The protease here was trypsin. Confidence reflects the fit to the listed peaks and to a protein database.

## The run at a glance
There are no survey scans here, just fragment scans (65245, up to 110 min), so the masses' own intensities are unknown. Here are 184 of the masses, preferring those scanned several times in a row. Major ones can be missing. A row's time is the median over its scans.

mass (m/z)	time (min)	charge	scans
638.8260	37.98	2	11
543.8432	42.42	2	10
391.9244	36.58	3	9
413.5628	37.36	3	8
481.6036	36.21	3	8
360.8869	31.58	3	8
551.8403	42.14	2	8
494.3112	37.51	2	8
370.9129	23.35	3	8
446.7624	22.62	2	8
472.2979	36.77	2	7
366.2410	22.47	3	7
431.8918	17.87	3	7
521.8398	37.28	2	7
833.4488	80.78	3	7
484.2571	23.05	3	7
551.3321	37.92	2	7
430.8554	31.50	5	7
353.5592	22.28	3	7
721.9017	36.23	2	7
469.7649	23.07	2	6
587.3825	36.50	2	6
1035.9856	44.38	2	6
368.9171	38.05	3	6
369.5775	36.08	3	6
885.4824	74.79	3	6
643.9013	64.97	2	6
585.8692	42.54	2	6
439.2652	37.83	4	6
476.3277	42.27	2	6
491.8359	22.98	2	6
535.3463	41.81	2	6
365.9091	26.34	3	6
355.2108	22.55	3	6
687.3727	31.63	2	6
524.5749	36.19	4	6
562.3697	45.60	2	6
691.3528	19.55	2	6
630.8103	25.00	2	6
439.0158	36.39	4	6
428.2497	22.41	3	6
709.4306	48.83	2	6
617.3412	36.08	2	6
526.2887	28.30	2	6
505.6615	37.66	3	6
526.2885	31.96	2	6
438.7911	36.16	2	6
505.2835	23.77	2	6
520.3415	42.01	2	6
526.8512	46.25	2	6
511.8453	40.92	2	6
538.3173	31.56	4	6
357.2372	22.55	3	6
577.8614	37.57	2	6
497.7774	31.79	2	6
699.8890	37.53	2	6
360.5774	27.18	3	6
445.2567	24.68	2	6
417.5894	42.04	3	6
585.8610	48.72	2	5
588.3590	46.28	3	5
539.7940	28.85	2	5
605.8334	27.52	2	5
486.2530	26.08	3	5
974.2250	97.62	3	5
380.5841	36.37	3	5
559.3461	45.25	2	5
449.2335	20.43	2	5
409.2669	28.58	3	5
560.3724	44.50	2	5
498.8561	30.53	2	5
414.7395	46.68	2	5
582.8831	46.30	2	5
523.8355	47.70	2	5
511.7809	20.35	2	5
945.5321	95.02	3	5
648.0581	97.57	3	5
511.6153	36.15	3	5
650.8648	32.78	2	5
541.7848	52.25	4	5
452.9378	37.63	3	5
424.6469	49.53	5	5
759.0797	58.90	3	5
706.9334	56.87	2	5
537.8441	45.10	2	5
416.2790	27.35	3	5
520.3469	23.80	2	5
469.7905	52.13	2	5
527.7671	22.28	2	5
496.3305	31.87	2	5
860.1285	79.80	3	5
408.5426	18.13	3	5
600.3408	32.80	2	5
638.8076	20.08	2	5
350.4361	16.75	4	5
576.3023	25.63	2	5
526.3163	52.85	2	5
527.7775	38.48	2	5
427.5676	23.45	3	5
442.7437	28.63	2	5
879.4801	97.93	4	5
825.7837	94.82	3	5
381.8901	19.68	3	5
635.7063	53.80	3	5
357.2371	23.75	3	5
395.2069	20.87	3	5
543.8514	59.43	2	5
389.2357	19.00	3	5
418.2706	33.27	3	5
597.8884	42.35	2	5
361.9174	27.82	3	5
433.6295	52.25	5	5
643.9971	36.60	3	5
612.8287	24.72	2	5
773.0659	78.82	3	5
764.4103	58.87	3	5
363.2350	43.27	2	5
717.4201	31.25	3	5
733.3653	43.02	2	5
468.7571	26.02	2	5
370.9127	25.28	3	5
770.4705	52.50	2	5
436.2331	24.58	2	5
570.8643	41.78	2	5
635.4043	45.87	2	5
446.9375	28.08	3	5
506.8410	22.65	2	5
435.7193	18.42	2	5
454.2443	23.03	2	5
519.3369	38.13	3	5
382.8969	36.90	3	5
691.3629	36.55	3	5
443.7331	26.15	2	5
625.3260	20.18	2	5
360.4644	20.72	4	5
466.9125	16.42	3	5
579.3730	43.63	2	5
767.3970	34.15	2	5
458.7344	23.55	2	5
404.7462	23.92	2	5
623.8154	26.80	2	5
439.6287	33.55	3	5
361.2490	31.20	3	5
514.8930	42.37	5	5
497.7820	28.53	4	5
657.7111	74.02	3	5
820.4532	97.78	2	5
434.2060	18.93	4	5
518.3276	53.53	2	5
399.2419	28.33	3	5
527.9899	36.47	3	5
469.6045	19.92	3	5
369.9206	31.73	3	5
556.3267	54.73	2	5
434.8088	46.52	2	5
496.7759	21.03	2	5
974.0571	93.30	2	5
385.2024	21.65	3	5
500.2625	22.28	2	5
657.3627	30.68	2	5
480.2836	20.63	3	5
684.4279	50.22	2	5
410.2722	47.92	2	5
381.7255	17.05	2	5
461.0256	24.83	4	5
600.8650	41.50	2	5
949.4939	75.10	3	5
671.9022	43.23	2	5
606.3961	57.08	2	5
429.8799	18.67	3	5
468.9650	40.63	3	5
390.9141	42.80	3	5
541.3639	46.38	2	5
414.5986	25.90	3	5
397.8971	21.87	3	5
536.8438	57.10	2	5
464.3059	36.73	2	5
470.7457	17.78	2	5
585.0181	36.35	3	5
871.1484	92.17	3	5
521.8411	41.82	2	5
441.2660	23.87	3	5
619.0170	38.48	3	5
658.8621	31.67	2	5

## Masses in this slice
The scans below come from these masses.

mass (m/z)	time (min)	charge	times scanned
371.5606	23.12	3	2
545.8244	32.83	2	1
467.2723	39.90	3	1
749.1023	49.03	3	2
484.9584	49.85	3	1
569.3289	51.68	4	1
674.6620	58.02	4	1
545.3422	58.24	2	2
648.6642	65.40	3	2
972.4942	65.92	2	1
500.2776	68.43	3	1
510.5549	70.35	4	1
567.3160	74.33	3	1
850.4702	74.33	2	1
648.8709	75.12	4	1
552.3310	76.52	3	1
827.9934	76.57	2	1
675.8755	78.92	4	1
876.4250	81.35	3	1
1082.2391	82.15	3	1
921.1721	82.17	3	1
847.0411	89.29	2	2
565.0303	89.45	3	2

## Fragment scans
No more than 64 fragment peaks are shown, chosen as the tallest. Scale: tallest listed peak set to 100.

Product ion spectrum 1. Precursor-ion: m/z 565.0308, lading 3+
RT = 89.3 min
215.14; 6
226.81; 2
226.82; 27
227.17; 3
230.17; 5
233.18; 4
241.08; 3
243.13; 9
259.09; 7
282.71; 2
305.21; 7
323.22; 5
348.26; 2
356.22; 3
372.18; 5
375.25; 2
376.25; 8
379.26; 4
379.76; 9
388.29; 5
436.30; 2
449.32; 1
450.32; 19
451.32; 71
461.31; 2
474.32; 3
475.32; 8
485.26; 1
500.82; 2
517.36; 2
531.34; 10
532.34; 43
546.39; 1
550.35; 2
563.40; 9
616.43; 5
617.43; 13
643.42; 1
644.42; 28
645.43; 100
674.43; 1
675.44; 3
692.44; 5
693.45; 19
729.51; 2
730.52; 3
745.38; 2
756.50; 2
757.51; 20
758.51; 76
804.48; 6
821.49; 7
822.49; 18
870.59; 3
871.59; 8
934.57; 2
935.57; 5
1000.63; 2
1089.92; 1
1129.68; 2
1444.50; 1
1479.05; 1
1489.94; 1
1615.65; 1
Peak assignments: 645.43 (b(4)+), 758.51 (b(5)+), 451.32 (y(1)+), 532.34 (b(3)+), 693.45 (y(3)+), 822.49 (y(4)+), 617.43 (a(4)+), 243.13 (internal IE), 475.32 (b(2)+), 871.59 (b(6)+), 376.25 (b(1)+), 305.21 (whole tag), 259.09 (internal EE), 215.14 (internal IE-CO), 804.48 (y(4)-H2O+), 935.57 (y(5)+), 372.18 (internal IEE), 227.17 (internal II), 241.08 (internal EE-H2O), 730.52 (a(5)+), 675.44 (y(3)-H2O+), 356.22 (internal IIE), 348.26 (a(1)+), 282.71 (y(2)++), 1129.68 (b(8)+), 1000.63 (b(7)+), 546.39 (y(2)-H2O+), 485.26 (internal IIEE)
Peptide matches:
1. [+304.2071]-AVGIIIEELK[+304.2071] [99%]

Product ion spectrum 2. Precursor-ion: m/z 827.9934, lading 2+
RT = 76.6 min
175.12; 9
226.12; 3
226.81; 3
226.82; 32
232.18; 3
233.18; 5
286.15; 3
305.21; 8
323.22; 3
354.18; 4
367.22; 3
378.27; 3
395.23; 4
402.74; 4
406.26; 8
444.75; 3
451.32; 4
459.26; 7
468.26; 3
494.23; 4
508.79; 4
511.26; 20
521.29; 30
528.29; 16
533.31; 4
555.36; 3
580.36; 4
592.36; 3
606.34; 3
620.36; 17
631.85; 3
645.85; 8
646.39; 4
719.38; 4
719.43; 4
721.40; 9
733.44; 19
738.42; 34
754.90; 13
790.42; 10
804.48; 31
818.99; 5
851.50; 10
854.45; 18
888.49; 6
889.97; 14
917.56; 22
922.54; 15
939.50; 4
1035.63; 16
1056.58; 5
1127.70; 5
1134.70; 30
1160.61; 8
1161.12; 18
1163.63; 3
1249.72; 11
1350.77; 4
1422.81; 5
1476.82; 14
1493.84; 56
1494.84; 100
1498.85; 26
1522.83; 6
Peak assignments: 738.42 (y(6)+), 804.48 (b(5)+), 1134.70 (y(10)+), 521.29 (b(2)+), 917.56 (b(6)+), 511.26 (y(4)-NH3+), 733.44 (b(4)+), 620.36 (b(3)+), 1035.63 (y(9)+), 528.29 (y(4)+), 922.54 (y(8)+), 1249.72 (y(11)+), 851.50 (y(7)+), 175.12 (y(1)+), 721.40 (y(6)-NH3+), 305.21 (whole tag), 406.26 (b(1)+), 1127.70 (b(8)+), 818.99 (prec-H2O++), 354.18 (internal PQQ), 286.15 (y(2)-NH3+), 226.12 (internal PQ), 592.36 (a(3)+), 378.27 (a(1)+)
Peptide matches:
1. [+304.2071]-TDVLALPLPQQR [99%]

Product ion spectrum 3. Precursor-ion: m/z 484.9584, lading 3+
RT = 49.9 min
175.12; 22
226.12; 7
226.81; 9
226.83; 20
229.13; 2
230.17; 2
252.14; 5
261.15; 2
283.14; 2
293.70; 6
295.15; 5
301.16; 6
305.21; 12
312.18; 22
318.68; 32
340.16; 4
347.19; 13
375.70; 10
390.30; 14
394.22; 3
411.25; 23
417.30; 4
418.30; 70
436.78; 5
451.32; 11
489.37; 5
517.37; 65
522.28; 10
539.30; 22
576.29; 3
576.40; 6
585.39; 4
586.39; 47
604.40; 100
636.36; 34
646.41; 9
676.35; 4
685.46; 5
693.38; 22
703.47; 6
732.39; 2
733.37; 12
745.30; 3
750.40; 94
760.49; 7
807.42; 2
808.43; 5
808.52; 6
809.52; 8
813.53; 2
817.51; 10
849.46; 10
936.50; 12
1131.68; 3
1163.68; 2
Peak assignments: 604.40 (b(3)+), 750.40 (y(7)+), 418.30 (b(1)+), 517.37 (b(2)+), 586.39 (b(3)-H2O+), 636.36 (y(5)+), 318.68 (y(5)++), 411.25 (y(3)+), 539.30 (y(4)+), 312.18 (y(2)+), 693.38 (y(6)+), 175.12 (y(1)+), 390.30 (a(1)+), 347.19 (y(6)++), 305.21 (whole tag), 936.50 (y(9)+), 733.37 (y(7)-NH3+), 817.51 (b(6)+), 849.46 (y(8)+), 375.70 (y(7)++), 522.28 (y(4)-NH3+), 226.12 (internal PQ), 760.49 (b(5)+), 576.40 (a(3)+), 703.47 (b(4)+), 489.37 (a(2)+), 295.15 (y(2)-NH3+), 685.46 (b(4)-H2O+), 676.35 (y(6)-NH3+), 340.16 (internal GGPQ), 394.22 (y(3)-NH3+), 283.14 (internal GPQ)
Peptide matches:
1. [+304.2071]-LVSVGGPQVHR [99%]

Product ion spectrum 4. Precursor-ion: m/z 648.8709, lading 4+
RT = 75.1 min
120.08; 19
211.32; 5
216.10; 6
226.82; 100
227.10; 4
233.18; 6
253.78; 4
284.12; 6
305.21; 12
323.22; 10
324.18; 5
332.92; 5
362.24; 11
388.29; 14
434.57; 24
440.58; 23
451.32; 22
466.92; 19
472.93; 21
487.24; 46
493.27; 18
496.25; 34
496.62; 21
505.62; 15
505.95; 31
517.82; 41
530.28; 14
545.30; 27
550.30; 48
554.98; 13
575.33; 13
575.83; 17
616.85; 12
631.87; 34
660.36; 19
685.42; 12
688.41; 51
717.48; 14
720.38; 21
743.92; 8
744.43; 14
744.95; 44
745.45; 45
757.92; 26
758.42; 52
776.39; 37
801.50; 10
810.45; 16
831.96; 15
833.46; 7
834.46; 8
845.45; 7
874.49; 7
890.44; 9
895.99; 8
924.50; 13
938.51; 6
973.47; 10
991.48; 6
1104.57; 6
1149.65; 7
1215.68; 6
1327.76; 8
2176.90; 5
Peak assignments: 688.41 (y(10)++), 550.30 (b(3)+), 745.45 (y(11)++ isotope), 744.95 (y(11)++), 517.82 (y(7)++), 776.39 (b(5)+), 631.87 (y(9)++), 545.30 (y(5)+), 493.27 (b(2)+), 575.83 (y(8)++ isotope), 575.33 (y(8)++), 305.21 (whole tag), 362.24 (b(1)+), 973.47 (b(7)-H2O+), 801.50 (y(12)++), 890.44 (b(6)+), 1149.65 (y(8)+), 991.48 (b(7)+), 1104.57 (b(8)+), 284.12 (internal GPE)
Peptide matches:
1. [+304.2071]-GMGPENTLILIDGK[+304.2071]PVSSR [99%]

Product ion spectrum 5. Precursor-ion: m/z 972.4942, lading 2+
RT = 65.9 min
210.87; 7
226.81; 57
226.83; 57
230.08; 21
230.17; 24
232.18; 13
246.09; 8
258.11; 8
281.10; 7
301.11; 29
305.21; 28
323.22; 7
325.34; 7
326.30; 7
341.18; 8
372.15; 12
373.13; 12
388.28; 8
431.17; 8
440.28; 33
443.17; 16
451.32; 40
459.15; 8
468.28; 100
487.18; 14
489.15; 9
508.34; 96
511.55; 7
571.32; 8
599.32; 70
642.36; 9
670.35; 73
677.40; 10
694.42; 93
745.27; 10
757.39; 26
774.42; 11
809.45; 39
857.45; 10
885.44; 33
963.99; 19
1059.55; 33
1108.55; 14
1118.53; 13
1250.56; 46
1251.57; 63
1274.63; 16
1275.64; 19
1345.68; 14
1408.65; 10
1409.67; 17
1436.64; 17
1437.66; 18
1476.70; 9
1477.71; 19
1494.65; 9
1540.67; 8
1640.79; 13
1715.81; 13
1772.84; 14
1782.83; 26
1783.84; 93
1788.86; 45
Peak assignments: 468.28 (b(1)+), 508.34 (y(2)+), 694.42 (y(3)+), 670.35 (b(3)+), 599.32 (b(2)+), 1251.57 (b(8)+ isotope), 1250.56 (b(8)+), 451.32 (y(1)+), 809.45 (y(4)+), 1059.55 (y(6)+), 885.44 (b(5)+), 440.28 (a(1)+), 305.21 (whole tag), 757.39 (b(4)+), 1275.64 (y(8)+ isotope), 1436.64 (b(9)+), 1274.63 (y(8)+), 1345.68 (y(9)+), 1408.65 (a(9)+), 857.45 (a(5)+), 677.40 (y(3)-NH3+), 642.36 (a(3)+), 1476.70 (y(10)+), 571.32 (a(2)+)
Peptide matches:
1. [+304.2071]-YMASQSYDWGK[+304.2071] [99%]

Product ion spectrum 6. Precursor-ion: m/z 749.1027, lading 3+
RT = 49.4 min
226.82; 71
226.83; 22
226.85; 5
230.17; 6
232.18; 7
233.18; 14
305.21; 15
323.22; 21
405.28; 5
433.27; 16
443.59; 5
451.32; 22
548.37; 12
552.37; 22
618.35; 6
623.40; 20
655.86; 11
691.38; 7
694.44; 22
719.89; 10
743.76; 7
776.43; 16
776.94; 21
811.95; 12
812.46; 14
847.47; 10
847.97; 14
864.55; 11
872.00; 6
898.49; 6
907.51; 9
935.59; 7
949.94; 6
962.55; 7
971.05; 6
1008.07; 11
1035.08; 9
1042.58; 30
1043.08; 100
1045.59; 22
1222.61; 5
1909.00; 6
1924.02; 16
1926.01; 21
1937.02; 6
Peak assignments: 451.32 (y(1)+), 552.37 (y(2)+), 433.27 (b(1)+), 305.21 (whole tag), 847.97 (b(10)++ isotope), 864.55 (y(5)+), 655.86 (b(6)++), 847.47 (b(10)++), 935.59 (y(6)+), 691.38 (b(7)++), 405.28 (a(1)+)
Peptide matches:
1. [+304.2071]-QNDSEK[+304.2071]ALAQTK[+304.2071] [65%]
2. [+304.2071]-QNDSEK[+304.2071]ALQATK[+304.2071] [10%]
3. none of these [25%]

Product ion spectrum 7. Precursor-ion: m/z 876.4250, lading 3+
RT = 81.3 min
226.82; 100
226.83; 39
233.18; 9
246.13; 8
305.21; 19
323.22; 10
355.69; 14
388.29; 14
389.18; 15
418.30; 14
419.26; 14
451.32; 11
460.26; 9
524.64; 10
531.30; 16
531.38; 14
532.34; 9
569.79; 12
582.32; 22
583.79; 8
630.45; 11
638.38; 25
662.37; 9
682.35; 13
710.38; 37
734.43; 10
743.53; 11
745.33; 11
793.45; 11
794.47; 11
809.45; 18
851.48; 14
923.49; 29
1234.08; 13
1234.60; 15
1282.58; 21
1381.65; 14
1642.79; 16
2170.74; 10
Peak assignments: none made
Peptide matches: unidentified

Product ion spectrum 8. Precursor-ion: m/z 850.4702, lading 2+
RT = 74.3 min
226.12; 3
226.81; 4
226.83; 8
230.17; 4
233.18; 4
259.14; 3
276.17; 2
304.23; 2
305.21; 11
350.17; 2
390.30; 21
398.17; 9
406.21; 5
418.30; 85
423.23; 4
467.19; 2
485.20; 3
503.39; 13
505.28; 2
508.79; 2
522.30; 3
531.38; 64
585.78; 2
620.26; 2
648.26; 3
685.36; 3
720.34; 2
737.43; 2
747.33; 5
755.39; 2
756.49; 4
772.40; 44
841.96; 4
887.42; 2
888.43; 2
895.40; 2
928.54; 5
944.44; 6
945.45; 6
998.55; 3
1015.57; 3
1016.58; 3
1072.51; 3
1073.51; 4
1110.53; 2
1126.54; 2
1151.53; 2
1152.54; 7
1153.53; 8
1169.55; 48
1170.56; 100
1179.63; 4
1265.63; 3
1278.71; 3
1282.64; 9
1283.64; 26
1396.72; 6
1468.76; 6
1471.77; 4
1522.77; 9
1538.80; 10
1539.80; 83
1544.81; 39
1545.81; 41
Peak assignments: 418.30 (b(1)+), 531.38 (b(2)+), 1169.55 (y(10)+), 772.40 (y(6)+), 390.30 (a(1)+), 503.39 (a(2)+), 305.21 (whole tag), 1282.64 (y(11)+), 398.17 (internal PQGD), 1153.53 (y(10)-NH3+ isotope), 1152.54 (y(10)-NH3+), 945.45 (y(8)+ isotope), 944.44 (y(8)+), 406.21 (y(3)-NH3+), 928.54 (b(6)+), 423.23 (y(3)+), 1073.51 (y(9)+ isotope), 841.96 (prec-NH3++), 756.49 (b(4)+), 1072.51 (y(9)+), 648.26 (internal PQGDSY), 1016.58 (b(7)+ isotope), 685.36 (y(5)+), 226.12 (internal PQ), 1015.57 (b(7)+), 522.30 (y(4)+), 485.20 (internal PQGDS), 259.14 (y(2)-NH3+), 1265.63 (y(11)-NH3+), 998.55 (b(7)-NH3+), 888.43 (y(7)+ isotope), 276.17 (y(2)+), 350.17 (internal SYV), 887.42 (y(7)+), 1151.53 (y(10)-H2O+), 505.28 (y(4)-NH3+)
Peptide matches:
1. [+304.2071]-LIPQGDSYVFTR [99%]

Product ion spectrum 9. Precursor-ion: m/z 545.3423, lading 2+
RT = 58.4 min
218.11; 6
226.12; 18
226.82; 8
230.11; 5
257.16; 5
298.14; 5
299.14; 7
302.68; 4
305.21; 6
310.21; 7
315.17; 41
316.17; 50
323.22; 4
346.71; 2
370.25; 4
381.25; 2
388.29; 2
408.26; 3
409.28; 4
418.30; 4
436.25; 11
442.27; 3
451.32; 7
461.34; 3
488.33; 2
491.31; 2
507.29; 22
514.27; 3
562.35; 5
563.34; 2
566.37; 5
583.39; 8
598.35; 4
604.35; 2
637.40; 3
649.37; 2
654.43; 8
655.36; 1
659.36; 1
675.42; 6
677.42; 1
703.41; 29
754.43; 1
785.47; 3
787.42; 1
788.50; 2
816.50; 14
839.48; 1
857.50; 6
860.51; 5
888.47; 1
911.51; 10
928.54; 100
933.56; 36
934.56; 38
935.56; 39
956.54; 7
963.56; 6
Peak assignments: 703.41 (b(4)+), 507.29 (b(2)+), 816.50 (b(5)+), 436.25 (b(1)+), 654.43 (y(6)+), 583.39 (y(5)+), 305.21 (whole tag), 675.42 (a(4)+), 566.37 (y(5)-NH3+), 257.16 (y(2)-NH3+), 370.25 (y(3)-NH3+), 637.40 (y(6)-NH3+), 408.26 (a(1)+), 788.50 (a(5)+), 604.35 (b(3)+)
Peptide matches:
1. [+304.2071]-MAPVIVR [98%]

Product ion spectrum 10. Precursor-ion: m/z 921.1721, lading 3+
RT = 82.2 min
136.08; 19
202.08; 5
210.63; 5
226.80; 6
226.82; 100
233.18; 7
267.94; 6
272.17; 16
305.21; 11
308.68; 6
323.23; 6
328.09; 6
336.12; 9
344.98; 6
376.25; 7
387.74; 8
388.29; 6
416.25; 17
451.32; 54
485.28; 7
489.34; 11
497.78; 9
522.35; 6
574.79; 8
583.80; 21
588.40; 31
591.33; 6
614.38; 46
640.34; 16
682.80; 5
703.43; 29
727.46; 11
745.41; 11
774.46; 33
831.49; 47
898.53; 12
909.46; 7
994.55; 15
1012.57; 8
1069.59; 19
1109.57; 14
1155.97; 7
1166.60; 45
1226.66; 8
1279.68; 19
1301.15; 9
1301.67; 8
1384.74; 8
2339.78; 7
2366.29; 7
Peak assignments: 451.32 (y(1)+), 831.49 (b(6)+), 614.38 (y(2)+), 1166.60 (b(9)+), 774.46 (b(5)+), 588.40 (b(3)+), 703.43 (b(4)+), 136.08 (imm. Y), 1069.59 (y(7)+), 1279.68 (b(10)+), 640.34 (y(10)-NH3++), 994.55 (b(7)+), 1109.57 (b(8)+), 898.53 (y(5)+), 305.21 (whole tag), 489.34 (b(2)+), 727.46 (y(3)+), 336.12 (internal GYD), 1012.57 (y(6)+), 376.25 (b(1)+)
Peptide matches:
1. [+304.2071]-ALVDAGYDGIVSAGVGNGNLYK[+304.2071] [99%]

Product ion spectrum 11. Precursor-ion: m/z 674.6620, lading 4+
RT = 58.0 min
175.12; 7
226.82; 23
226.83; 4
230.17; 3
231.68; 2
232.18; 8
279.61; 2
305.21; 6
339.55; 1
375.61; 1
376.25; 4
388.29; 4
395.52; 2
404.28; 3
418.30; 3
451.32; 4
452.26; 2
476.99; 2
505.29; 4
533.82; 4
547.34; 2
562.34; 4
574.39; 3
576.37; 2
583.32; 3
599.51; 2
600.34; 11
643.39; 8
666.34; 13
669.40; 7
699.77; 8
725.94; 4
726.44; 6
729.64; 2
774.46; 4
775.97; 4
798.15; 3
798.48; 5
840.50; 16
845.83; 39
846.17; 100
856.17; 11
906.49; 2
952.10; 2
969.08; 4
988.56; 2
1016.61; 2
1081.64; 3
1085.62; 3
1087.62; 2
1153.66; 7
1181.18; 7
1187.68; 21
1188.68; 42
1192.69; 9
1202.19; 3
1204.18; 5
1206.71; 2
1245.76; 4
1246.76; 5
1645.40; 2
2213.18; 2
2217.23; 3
Peak assignments: 600.34 (y(5)+), 669.40 (b(7)++), 175.12 (y(1)+), 305.21 (whole tag), 726.44 (b(8)++ isotope), 1246.76 (y(8)+ isotope), 725.94 (b(8)++), 533.82 (b(4)++), 376.25 (b(1)+), 1245.76 (y(8)+), 505.29 (b(2)+), 583.32 (y(5)-NH3+), 1206.71 (b(6)-H2O+)
Peptide matches:
1. [+304.2071]-AEEK[+304.2071]GTLIVNK[+304.2071]PQSLR [90%]

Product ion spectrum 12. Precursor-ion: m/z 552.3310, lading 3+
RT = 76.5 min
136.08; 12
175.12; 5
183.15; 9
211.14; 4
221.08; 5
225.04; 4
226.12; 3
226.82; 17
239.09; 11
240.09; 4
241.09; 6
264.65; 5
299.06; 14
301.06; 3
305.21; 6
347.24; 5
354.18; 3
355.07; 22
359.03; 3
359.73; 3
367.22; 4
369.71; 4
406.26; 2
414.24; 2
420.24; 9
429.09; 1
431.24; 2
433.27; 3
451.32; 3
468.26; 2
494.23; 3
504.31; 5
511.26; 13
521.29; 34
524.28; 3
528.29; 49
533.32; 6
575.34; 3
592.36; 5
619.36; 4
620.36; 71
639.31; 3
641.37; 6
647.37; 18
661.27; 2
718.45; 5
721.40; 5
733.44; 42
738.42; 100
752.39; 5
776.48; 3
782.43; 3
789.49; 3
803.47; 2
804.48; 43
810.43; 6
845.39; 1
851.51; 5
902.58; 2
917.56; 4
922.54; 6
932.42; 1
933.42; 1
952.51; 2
Same neutral mass as scan 2, at another charge and at about the same time. Recurring here: that scan's b(4)+, b(5)+, b(6)+, y(1)+, y(4)+, y(6)+, y(7)+ and y(8)+.
Peak assignments: 738.42 (y(6)+), 620.36 (b(3)+), 528.29 (y(4)+), 804.48 (b(5)+), 733.44 (b(4)+), 521.29 (b(2)+), 511.26 (y(4)-NH3+), 183.15 (internal LP-CO), 641.37 (y(5)+), 305.21 (whole tag), 922.54 (y(8)+), 851.51 (y(7)+), 264.65 (y(4)++), 721.40 (y(6)-NH3+), 175.12 (y(1)+), 592.36 (a(3)+), 211.14 (internal LP), 917.56 (b(6)+), 369.71 (y(6)++), 354.18 (internal PQQ), 226.12 (internal PQ), 776.48 (a(5)+), 406.26 (b(1)+), 431.24 (y(3)+)
Peptide matches:
1. [+304.2071]-TDVLALPLPQQR [99%]
Probable co-eluting peptide: [+304.2071]-QAAQSILDYVSR (3+, m/z 552.31): 504.31 (b(2)+), 524.28 (y(4)+), 575.34 (b(3)+), 639.31 (y(5)+), 752.39 (y(6)+), 952.51 (y(8)+)

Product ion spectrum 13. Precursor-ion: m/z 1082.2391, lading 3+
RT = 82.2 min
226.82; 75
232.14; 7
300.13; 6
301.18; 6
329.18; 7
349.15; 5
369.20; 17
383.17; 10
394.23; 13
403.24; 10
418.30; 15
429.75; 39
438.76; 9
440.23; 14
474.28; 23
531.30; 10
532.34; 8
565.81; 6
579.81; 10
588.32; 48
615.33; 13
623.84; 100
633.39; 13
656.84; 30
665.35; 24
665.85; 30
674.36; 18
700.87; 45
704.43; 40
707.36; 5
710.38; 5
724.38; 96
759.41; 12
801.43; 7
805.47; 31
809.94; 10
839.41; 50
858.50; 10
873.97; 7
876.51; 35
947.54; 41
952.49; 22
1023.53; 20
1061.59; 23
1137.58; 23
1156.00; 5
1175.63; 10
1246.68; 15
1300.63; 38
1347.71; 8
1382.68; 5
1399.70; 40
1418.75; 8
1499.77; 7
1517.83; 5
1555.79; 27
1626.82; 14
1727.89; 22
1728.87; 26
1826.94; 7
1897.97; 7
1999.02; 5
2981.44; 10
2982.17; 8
Peak assignments: 724.38 (y(7)+), 839.41 (y(8)+), 947.54 (b(7)+), 1399.70 (y(13)+), 704.43 (b(4)+), 1300.63 (y(12)+), 876.51 (b(6)+), 805.47 (b(5)+), 1555.79 (y(15)+), 1061.59 (b(8)+), 1137.58 (y(11)+), 1727.89 (y(17)+), 952.49 (y(9)+), 1023.53 (y(10)+), 369.20 (y(3)+), 1246.68 (b(10)+), 418.30 (b(1)+), 1626.82 (y(16)+), 440.23 (y(4)+), 633.39 (b(3)+), 1175.63 (b(9)+), 858.50 (b(6)-H2O+), 1347.71 (b(11)+), 1418.75 (b(12)+), 532.34 (b(2)+), 329.18 (internal VTAG), 232.14 (y(2)+), 1897.97 (y(19)+), 1826.94 (y(18)+), 300.13 (internal ANN), 1382.68 (y(13)-NH3+), 1517.83 (b(13)+), 1999.02 (y(20)+), 707.36 (y(7)-NH3+), 349.15 (internal YNA)
Peptide matches:
1. [+304.2071]-INTATAANNATAVTAGVVYNALN[+0.9840]GNIAHGR [99%]

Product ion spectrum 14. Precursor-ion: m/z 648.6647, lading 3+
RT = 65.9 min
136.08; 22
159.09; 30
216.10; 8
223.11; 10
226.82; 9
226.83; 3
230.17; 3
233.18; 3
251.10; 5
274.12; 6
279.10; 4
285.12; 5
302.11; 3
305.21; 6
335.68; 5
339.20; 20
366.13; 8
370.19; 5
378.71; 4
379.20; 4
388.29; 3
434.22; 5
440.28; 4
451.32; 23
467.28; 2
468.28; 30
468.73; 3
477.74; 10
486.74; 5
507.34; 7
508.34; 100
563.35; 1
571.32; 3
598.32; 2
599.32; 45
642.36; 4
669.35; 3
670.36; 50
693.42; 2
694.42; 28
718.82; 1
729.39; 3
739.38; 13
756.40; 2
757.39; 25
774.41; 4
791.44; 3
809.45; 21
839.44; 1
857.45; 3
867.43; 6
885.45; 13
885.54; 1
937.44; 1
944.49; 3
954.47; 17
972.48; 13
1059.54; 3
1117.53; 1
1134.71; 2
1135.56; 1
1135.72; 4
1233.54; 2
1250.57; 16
The same neutral mass as scan 5, at another charge and at about the same time. Recurring here: that scan's b(4)+, b(5)+, b(8)+, y(1)+, y(2)+, y(3)+, y(4)+ and y(6)+.
Peak assignments: 508.34 (y(2)+), 670.36 (b(3)+), 599.32 (b(2)+), 159.09 (imm. W), 468.28 (b(1)+), 694.42 (y(3)+), 757.39 (b(4)+), 451.32 (y(1)+), 136.08 (imm. Y), 809.45 (y(4)+), 339.20 (y(3)-NH3++), 954.47 (b(6)-H2O+), 1250.57 (b(8)+), 739.38 (b(4)-H2O+), 972.48 (b(6)+), 885.45 (b(5)+), 223.11 (internal SY-CO), 216.10 (internal SQ), 366.13 (internal SYD), 305.21 (whole tag), 274.12 (internal DW-CO), 867.43 (b(5)-H2O+), 251.10 (internal SY), 440.28 (a(1)+), 642.36 (a(3)+), 279.10 (internal YD), 302.11 (internal DW), 944.49 (a(6)+), 571.32 (a(2)+), 791.44 (y(4)-H2O+), 857.45 (a(5)+), 1059.54 (y(6)+), 729.39 (a(4)+), 1233.54 (b(8)-NH3+), 1117.53 (b(7)-H2O+)
Peptide matches:
1. [+304.2071]-YMASQSYDWGK[+304.2071] [99%]

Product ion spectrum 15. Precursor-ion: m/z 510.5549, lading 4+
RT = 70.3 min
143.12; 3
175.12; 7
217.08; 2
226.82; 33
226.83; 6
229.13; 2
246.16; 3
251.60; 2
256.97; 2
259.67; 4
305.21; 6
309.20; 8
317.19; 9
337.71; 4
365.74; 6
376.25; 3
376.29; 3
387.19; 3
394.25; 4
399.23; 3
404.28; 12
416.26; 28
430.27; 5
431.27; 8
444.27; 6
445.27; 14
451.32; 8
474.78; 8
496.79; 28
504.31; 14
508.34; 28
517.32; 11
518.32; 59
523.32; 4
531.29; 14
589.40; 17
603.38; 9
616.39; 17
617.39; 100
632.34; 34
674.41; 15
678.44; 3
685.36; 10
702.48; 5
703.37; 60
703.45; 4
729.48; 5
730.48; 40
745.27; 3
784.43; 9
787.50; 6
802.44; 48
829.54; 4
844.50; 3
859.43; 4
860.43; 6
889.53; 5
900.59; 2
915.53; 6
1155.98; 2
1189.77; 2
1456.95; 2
Peak assignments: 508.34 (y(2)+), 674.41 (b(4)+), 504.31 (b(2)+), 603.38 (b(3)+), 451.32 (y(1)+), 305.21 (whole tag), 787.50 (b(5)+), 376.25 (b(1)+), 678.44 (y(4)+), 900.59 (b(6)+)
Peptide matches:
1. [+304.2071]-AQVAIITASDSGIGK[+304.2071] [90%]
Probable co-eluting peptide: [+304.2071]-VNVLVATDVAAR (3+, m/z 511.31): 175.12 (y(1)+), 246.16 (y(2)+), 317.19 (y(3)+), 416.26 (y(4)+), 518.32 (b(2)+), 531.29 (y(5)+), 617.39 (b(3)+), 632.34 (y(6)+), 703.37 (y(7)+), 730.48 (b(4)+), 802.44 (y(8)+), 829.54 (b(5)+)

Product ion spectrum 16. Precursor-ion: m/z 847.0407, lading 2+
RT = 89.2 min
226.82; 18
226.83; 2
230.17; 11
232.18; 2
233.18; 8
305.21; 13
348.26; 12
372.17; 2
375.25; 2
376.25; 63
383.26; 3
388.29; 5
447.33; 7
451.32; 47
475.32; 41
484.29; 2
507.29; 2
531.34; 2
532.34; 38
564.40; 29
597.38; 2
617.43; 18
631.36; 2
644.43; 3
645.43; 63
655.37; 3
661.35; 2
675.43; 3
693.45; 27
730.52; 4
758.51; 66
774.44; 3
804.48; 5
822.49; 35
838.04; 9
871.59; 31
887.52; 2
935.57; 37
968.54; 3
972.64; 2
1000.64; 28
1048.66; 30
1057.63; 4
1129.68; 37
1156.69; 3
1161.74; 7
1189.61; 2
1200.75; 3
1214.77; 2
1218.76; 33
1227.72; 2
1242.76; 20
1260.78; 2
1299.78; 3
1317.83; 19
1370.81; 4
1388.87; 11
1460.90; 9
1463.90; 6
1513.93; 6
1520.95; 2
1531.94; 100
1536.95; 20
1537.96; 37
The same neutral mass as scan 1, at another charge and at about the same time. The peaks in common include that scan's b(5)+, b(6)+, b(7)+, b(8)+, y(1)+, y(3)+, y(4)+ and y(5)+.
Peak assignments: 758.51 (b(5)+), 376.25 (b(1)+), 645.43 (b(4)+), 451.32 (y(1)+), 475.32 (b(2)+), 532.34 (b(3)+), 1129.68 (b(8)+), 935.57 (y(5)+), 822.49 (y(4)+), 1218.76 (y(8)+), 871.59 (b(6)+), 1048.66 (y(6)+), 564.40 (y(2)+), 1000.64 (b(7)+), 693.45 (y(3)+), 1242.76 (b(9)+), 1317.83 (y(9)+), 617.43 (a(4)+), 305.21 (whole tag), 348.26 (a(1)+), 838.04 (prec-H2O++), 447.33 (a(2)+), 1161.74 (y(7)+), 804.48 (y(4)-H2O+), 730.52 (a(5)+), 383.26 (internal VGII), 1200.75 (y(8)-H2O+), 675.43 (y(3)-H2O+), 972.64 (a(7)+), 1214.77 (a(9)+), 372.17 (internal IEE)
Peptide matches:
1. [+304.2071]-AVGIIIEELK[+304.2071] [99%]

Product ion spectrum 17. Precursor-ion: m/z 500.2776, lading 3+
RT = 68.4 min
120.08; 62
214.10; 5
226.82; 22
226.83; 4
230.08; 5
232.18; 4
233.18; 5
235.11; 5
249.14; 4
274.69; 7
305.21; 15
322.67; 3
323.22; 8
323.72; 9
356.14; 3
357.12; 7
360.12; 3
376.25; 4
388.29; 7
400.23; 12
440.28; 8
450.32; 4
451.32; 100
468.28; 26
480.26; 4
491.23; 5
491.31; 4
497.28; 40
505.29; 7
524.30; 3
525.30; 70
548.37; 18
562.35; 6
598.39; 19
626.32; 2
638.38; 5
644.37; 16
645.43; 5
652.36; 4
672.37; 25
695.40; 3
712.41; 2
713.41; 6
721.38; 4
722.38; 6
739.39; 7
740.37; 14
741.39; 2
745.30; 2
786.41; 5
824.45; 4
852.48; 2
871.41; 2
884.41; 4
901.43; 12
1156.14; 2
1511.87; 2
Peak assignments: 451.32 (y(1)+), 525.30 (b(2)+), 120.08 (imm. F), 468.28 (b(1)+), 672.37 (b(3)+), 598.39 (y(2)+), 644.37 (a(3)+), 305.21 (whole tag), 901.43 (b(5)+), 440.28 (a(1)+), 713.41 (y(3)+), 786.41 (b(4)+), 230.08 (internal ND), 884.41 (b(5)-NH3+), 695.40 (y(3)-H2O+)
Peptide matches:
1. [+304.2071]-YGFNDFK[+304.2071] [99%]
Probable co-eluting peptide: [+304.2071]-AEFSLPPK[+304.2071] (3+, m/z 499.64): 505.29 (b(2)+), 548.37 (y(2)+), 645.43 (y(3)+), 652.36 (b(3)+), 739.39 (b(4)+), 852.48 (b(5)+)

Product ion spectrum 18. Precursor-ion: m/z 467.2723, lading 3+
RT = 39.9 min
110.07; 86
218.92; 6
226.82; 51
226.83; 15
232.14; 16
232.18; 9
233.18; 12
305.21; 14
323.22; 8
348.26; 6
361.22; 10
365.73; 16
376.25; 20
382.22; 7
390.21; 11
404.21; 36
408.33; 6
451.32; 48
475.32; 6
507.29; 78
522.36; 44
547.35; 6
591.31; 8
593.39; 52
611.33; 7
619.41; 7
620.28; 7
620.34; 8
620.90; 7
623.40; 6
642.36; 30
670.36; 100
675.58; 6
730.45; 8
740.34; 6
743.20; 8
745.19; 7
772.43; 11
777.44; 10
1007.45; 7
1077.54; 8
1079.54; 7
Peak assignments: 670.36 (b(3)+), 110.07 (imm. H), 507.29 (b(2)+), 593.39 (y(3)+), 451.32 (y(1)+), 522.36 (y(2)+), 404.21 (b(4)++), 642.36 (a(3)+), 376.25 (b(1)+), 365.73 (y(4)++), 305.21 (whole tag), 730.45 (y(4)+), 348.26 (a(1)+)
Peptide matches:
1. [+304.2071]-AMYHAAK[+304.2071] [99%]

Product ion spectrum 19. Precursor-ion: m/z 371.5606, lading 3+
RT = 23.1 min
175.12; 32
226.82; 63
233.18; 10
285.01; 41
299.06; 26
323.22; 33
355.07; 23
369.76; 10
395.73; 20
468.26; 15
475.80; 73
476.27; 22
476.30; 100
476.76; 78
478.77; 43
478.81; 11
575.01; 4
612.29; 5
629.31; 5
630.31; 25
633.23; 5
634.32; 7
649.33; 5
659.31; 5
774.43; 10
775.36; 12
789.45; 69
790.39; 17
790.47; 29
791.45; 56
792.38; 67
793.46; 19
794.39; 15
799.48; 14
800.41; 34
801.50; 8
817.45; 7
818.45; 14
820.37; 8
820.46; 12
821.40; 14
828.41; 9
Peak assignments: none made
Peptide matches: no peptide assigned

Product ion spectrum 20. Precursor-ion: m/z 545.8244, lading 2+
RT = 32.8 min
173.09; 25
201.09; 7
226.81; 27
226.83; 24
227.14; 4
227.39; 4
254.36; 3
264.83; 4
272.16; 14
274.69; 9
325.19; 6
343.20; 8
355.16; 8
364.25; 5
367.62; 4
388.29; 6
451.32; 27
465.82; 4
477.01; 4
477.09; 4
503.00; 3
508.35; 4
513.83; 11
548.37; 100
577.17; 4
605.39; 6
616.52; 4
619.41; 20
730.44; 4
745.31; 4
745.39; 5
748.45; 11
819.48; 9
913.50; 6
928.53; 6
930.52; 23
Peak assignments: 548.37 (y(2)+), 451.32 (y(1)+), 173.09 (b(2)+), 619.41 (y(3)+), 272.16 (b(3)+), 748.45 (y(4)+), 819.48 (y(5)+), 343.20 (b(4)+), 201.09 (internal AE), 325.19 (b(4)-H2O+), 730.44 (y(4)-H2O+)
Peptide matches:
1. TAVAEAPK[+304.2071] [99%]

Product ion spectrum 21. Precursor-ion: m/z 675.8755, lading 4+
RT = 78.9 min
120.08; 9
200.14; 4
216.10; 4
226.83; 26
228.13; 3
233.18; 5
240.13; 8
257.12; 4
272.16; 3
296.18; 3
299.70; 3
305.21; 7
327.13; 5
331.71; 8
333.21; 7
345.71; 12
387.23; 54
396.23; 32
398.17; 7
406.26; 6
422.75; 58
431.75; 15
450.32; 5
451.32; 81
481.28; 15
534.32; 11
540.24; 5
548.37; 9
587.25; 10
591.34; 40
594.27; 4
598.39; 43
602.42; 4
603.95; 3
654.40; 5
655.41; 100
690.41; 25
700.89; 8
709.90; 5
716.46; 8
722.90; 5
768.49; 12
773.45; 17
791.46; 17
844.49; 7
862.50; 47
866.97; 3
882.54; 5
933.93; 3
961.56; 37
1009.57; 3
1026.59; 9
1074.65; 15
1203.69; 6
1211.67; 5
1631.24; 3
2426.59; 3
Peak assignments: 655.41 (y(3)+), 451.32 (y(1)+), 862.50 (b(6)+), 598.39 (y(2)+), 591.34 (b(3)+), 961.56 (b(7)+), 690.41 (b(4)+), 773.45 (b(5)-H2O+), 791.46 (b(5)+), 1074.65 (b(8)+), 768.49 (y(4)+), 534.32 (b(2)+), 120.08 (imm. F), 1026.59 (y(7)+), 305.21 (whole tag), 844.49 (b(6)-H2O+), 406.26 (b(1)+), 1203.69 (b(9)+), 882.54 (y(5)+), 1211.67 (y(9)+), 200.14 (internal NL-CO), 216.10 (internal NT), 257.12 (internal AGQ), 1009.57 (y(7)-NH3+), 299.70 (y(2)++), 272.16 (internal VTA), 228.13 (internal NL)
Peptide matches:
1. [+304.2071]-TQGVTAVIENTAGQGSNLGFK[+304.2071] [99%]

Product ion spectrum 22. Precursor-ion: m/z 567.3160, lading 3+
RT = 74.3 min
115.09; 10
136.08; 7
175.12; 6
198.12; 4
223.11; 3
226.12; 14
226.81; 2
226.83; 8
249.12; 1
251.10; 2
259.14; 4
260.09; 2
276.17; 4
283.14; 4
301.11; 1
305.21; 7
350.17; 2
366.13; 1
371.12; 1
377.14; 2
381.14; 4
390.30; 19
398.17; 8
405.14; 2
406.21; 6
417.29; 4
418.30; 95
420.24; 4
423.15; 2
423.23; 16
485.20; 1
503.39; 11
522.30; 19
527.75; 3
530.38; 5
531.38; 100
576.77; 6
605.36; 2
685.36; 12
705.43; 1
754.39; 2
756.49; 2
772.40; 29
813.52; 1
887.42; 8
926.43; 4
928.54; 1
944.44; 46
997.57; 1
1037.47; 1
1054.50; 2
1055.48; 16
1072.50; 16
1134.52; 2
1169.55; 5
The same neutral mass as scan 8, in a different charge state and at about the same time. Recurring here: that scan's y(3)+, y(4)+, y(5)+, y(6)+, y(7)+, y(8)+, y(9)+ and y(10)+.
Peak assignments: 531.38 (b(2)+), 418.30 (b(1)+), 944.44 (y(8)+), 772.40 (y(6)+), 522.30 (y(4)+), 390.30 (a(1)+), 423.23 (y(3)+), 1055.48 (y(9)-NH3+), 1072.50 (y(9)+), 226.12 (internal PQ), 685.36 (y(5)+), 503.39 (a(2)+), 887.42 (y(7)+), 398.17 (internal PQGD), 305.21 (whole tag), 136.08 (imm. Y), 576.77 (y(10)-NH3++), 406.21 (y(3)-NH3+), 175.12 (y(1)+), 1169.55 (y(10)+), 283.14 (internal PQG), 259.14 (y(2)-NH3+), 198.12 (internal PQ-CO), 276.17 (y(2)+), 926.43 (y(8)-H2O+), 223.11 (internal SY-CO), 527.75 (y(9)-H2O++), 1054.50 (y(9)-H2O+), 251.10 (internal SY), 756.49 (b(4)+), 350.17 (internal SYV), 423.15 (internal GDSY), 754.39 (y(6)-H2O+), 260.09 (internal GDS), 249.12 (internal FT), 485.20 (internal PQGDS), 997.57 (b(7)-H2O+), 301.11 (internal QGD), 366.13 (internal DSY), 813.52 (b(5)+), 928.54 (b(6)+)
Peptide matches:
1. [+304.2071]-LIPQGDSYVFTR [99%]

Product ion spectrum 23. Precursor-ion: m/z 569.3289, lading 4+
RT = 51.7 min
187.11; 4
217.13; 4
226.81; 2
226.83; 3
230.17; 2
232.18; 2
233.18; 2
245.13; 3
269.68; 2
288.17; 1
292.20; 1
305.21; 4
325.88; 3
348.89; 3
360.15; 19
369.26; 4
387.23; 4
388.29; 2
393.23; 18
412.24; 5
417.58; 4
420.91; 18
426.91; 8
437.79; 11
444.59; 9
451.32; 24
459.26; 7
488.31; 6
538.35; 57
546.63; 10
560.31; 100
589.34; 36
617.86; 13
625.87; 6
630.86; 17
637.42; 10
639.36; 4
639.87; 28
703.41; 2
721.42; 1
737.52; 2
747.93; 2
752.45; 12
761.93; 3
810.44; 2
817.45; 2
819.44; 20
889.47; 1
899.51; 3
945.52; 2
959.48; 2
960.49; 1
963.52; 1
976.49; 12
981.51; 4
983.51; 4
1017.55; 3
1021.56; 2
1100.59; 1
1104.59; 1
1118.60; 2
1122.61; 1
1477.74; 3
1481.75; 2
Peak assignments: 538.35 (y(2)+), 589.34 (b(5)++), 639.87 (b(6)++), 451.32 (y(1)+), 819.44 (b(9)++), 360.15 (internal PFD), 393.23 (b(5)+++), 630.86 (b(6)-H2O++), 752.45 (y(4)+), 437.79 (b(2)++), 546.63 (b(9)+++), 637.42 (y(3)+), 426.91 (b(6)+++), 459.26 (b(7)+++), 488.31 (b(3)++), 187.11 (internal VS), 217.13 (internal PF-CO), 369.26 (b(1)++), 305.21 (whole tag), 325.88 (b(3)+++), 245.13 (internal PF), 761.93 (b(8)++), 899.51 (y(5)+), 810.44 (b(9)-H2O++), 269.68 (y(2)++), 737.52 (b(1)+), 292.20 (b(2)+++)
Peptide matches:
1. [+304.2071]-K[+304.2071]HTSDTPFDVSK[+304.2071] [99%]

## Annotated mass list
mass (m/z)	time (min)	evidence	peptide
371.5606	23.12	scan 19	unlabelled
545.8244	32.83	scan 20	TAVAEAPK[+304.2071]
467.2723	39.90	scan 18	[+304.2071]-AMYHAAK[+304.2071]
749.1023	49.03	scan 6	[+304.2071]-QNDSEK[+304.2071]ALAQTK[+304.2071] (uncertain)
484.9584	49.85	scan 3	[+304.2071]-LVSVGGPQVHR
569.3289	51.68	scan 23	[+304.2071]-K[+304.2071]HTSDTPFDVSK[+304.2071]
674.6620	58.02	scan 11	[+304.2071]-AEEK[+304.2071]GTLIVNK[+304.2071]PQSLR
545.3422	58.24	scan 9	[+304.2071]-MAPVIVR
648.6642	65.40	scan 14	[+304.2071]-YMASQSYDWGK[+304.2071]
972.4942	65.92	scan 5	[+304.2071]-YMASQSYDWGK[+304.2071]
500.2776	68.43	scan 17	[+304.2071]-YGFNDFK[+304.2071]
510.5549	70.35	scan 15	[+304.2071]-AQVAIITASDSGIGK[+304.2071]
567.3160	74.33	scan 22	[+304.2071]-LIPQGDSYVFTR
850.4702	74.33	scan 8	[+304.2071]-LIPQGDSYVFTR
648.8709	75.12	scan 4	[+304.2071]-GMGPENTLILIDGK[+304.2071]PVSSR
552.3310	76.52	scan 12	[+304.2071]-TDVLALPLPQQR
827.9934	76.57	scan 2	[+304.2071]-TDVLALPLPQQR
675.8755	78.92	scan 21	[+304.2071]-TQGVTAVIENTAGQGSNLGFK[+304.2071]
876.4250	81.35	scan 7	unlabelled
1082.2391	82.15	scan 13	[+304.2071]-INTATAANNATAVTAGVVYNALN[+0.9840]GNIAHGR
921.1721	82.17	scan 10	[+304.2071]-ALVDAGYDGIVSAGVGNGNLYK[+304.2071]
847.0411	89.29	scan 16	[+304.2071]-AVGIIIEELK[+304.2071]
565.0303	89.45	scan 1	[+304.2071]-AVGIIIEELK[+304.2071]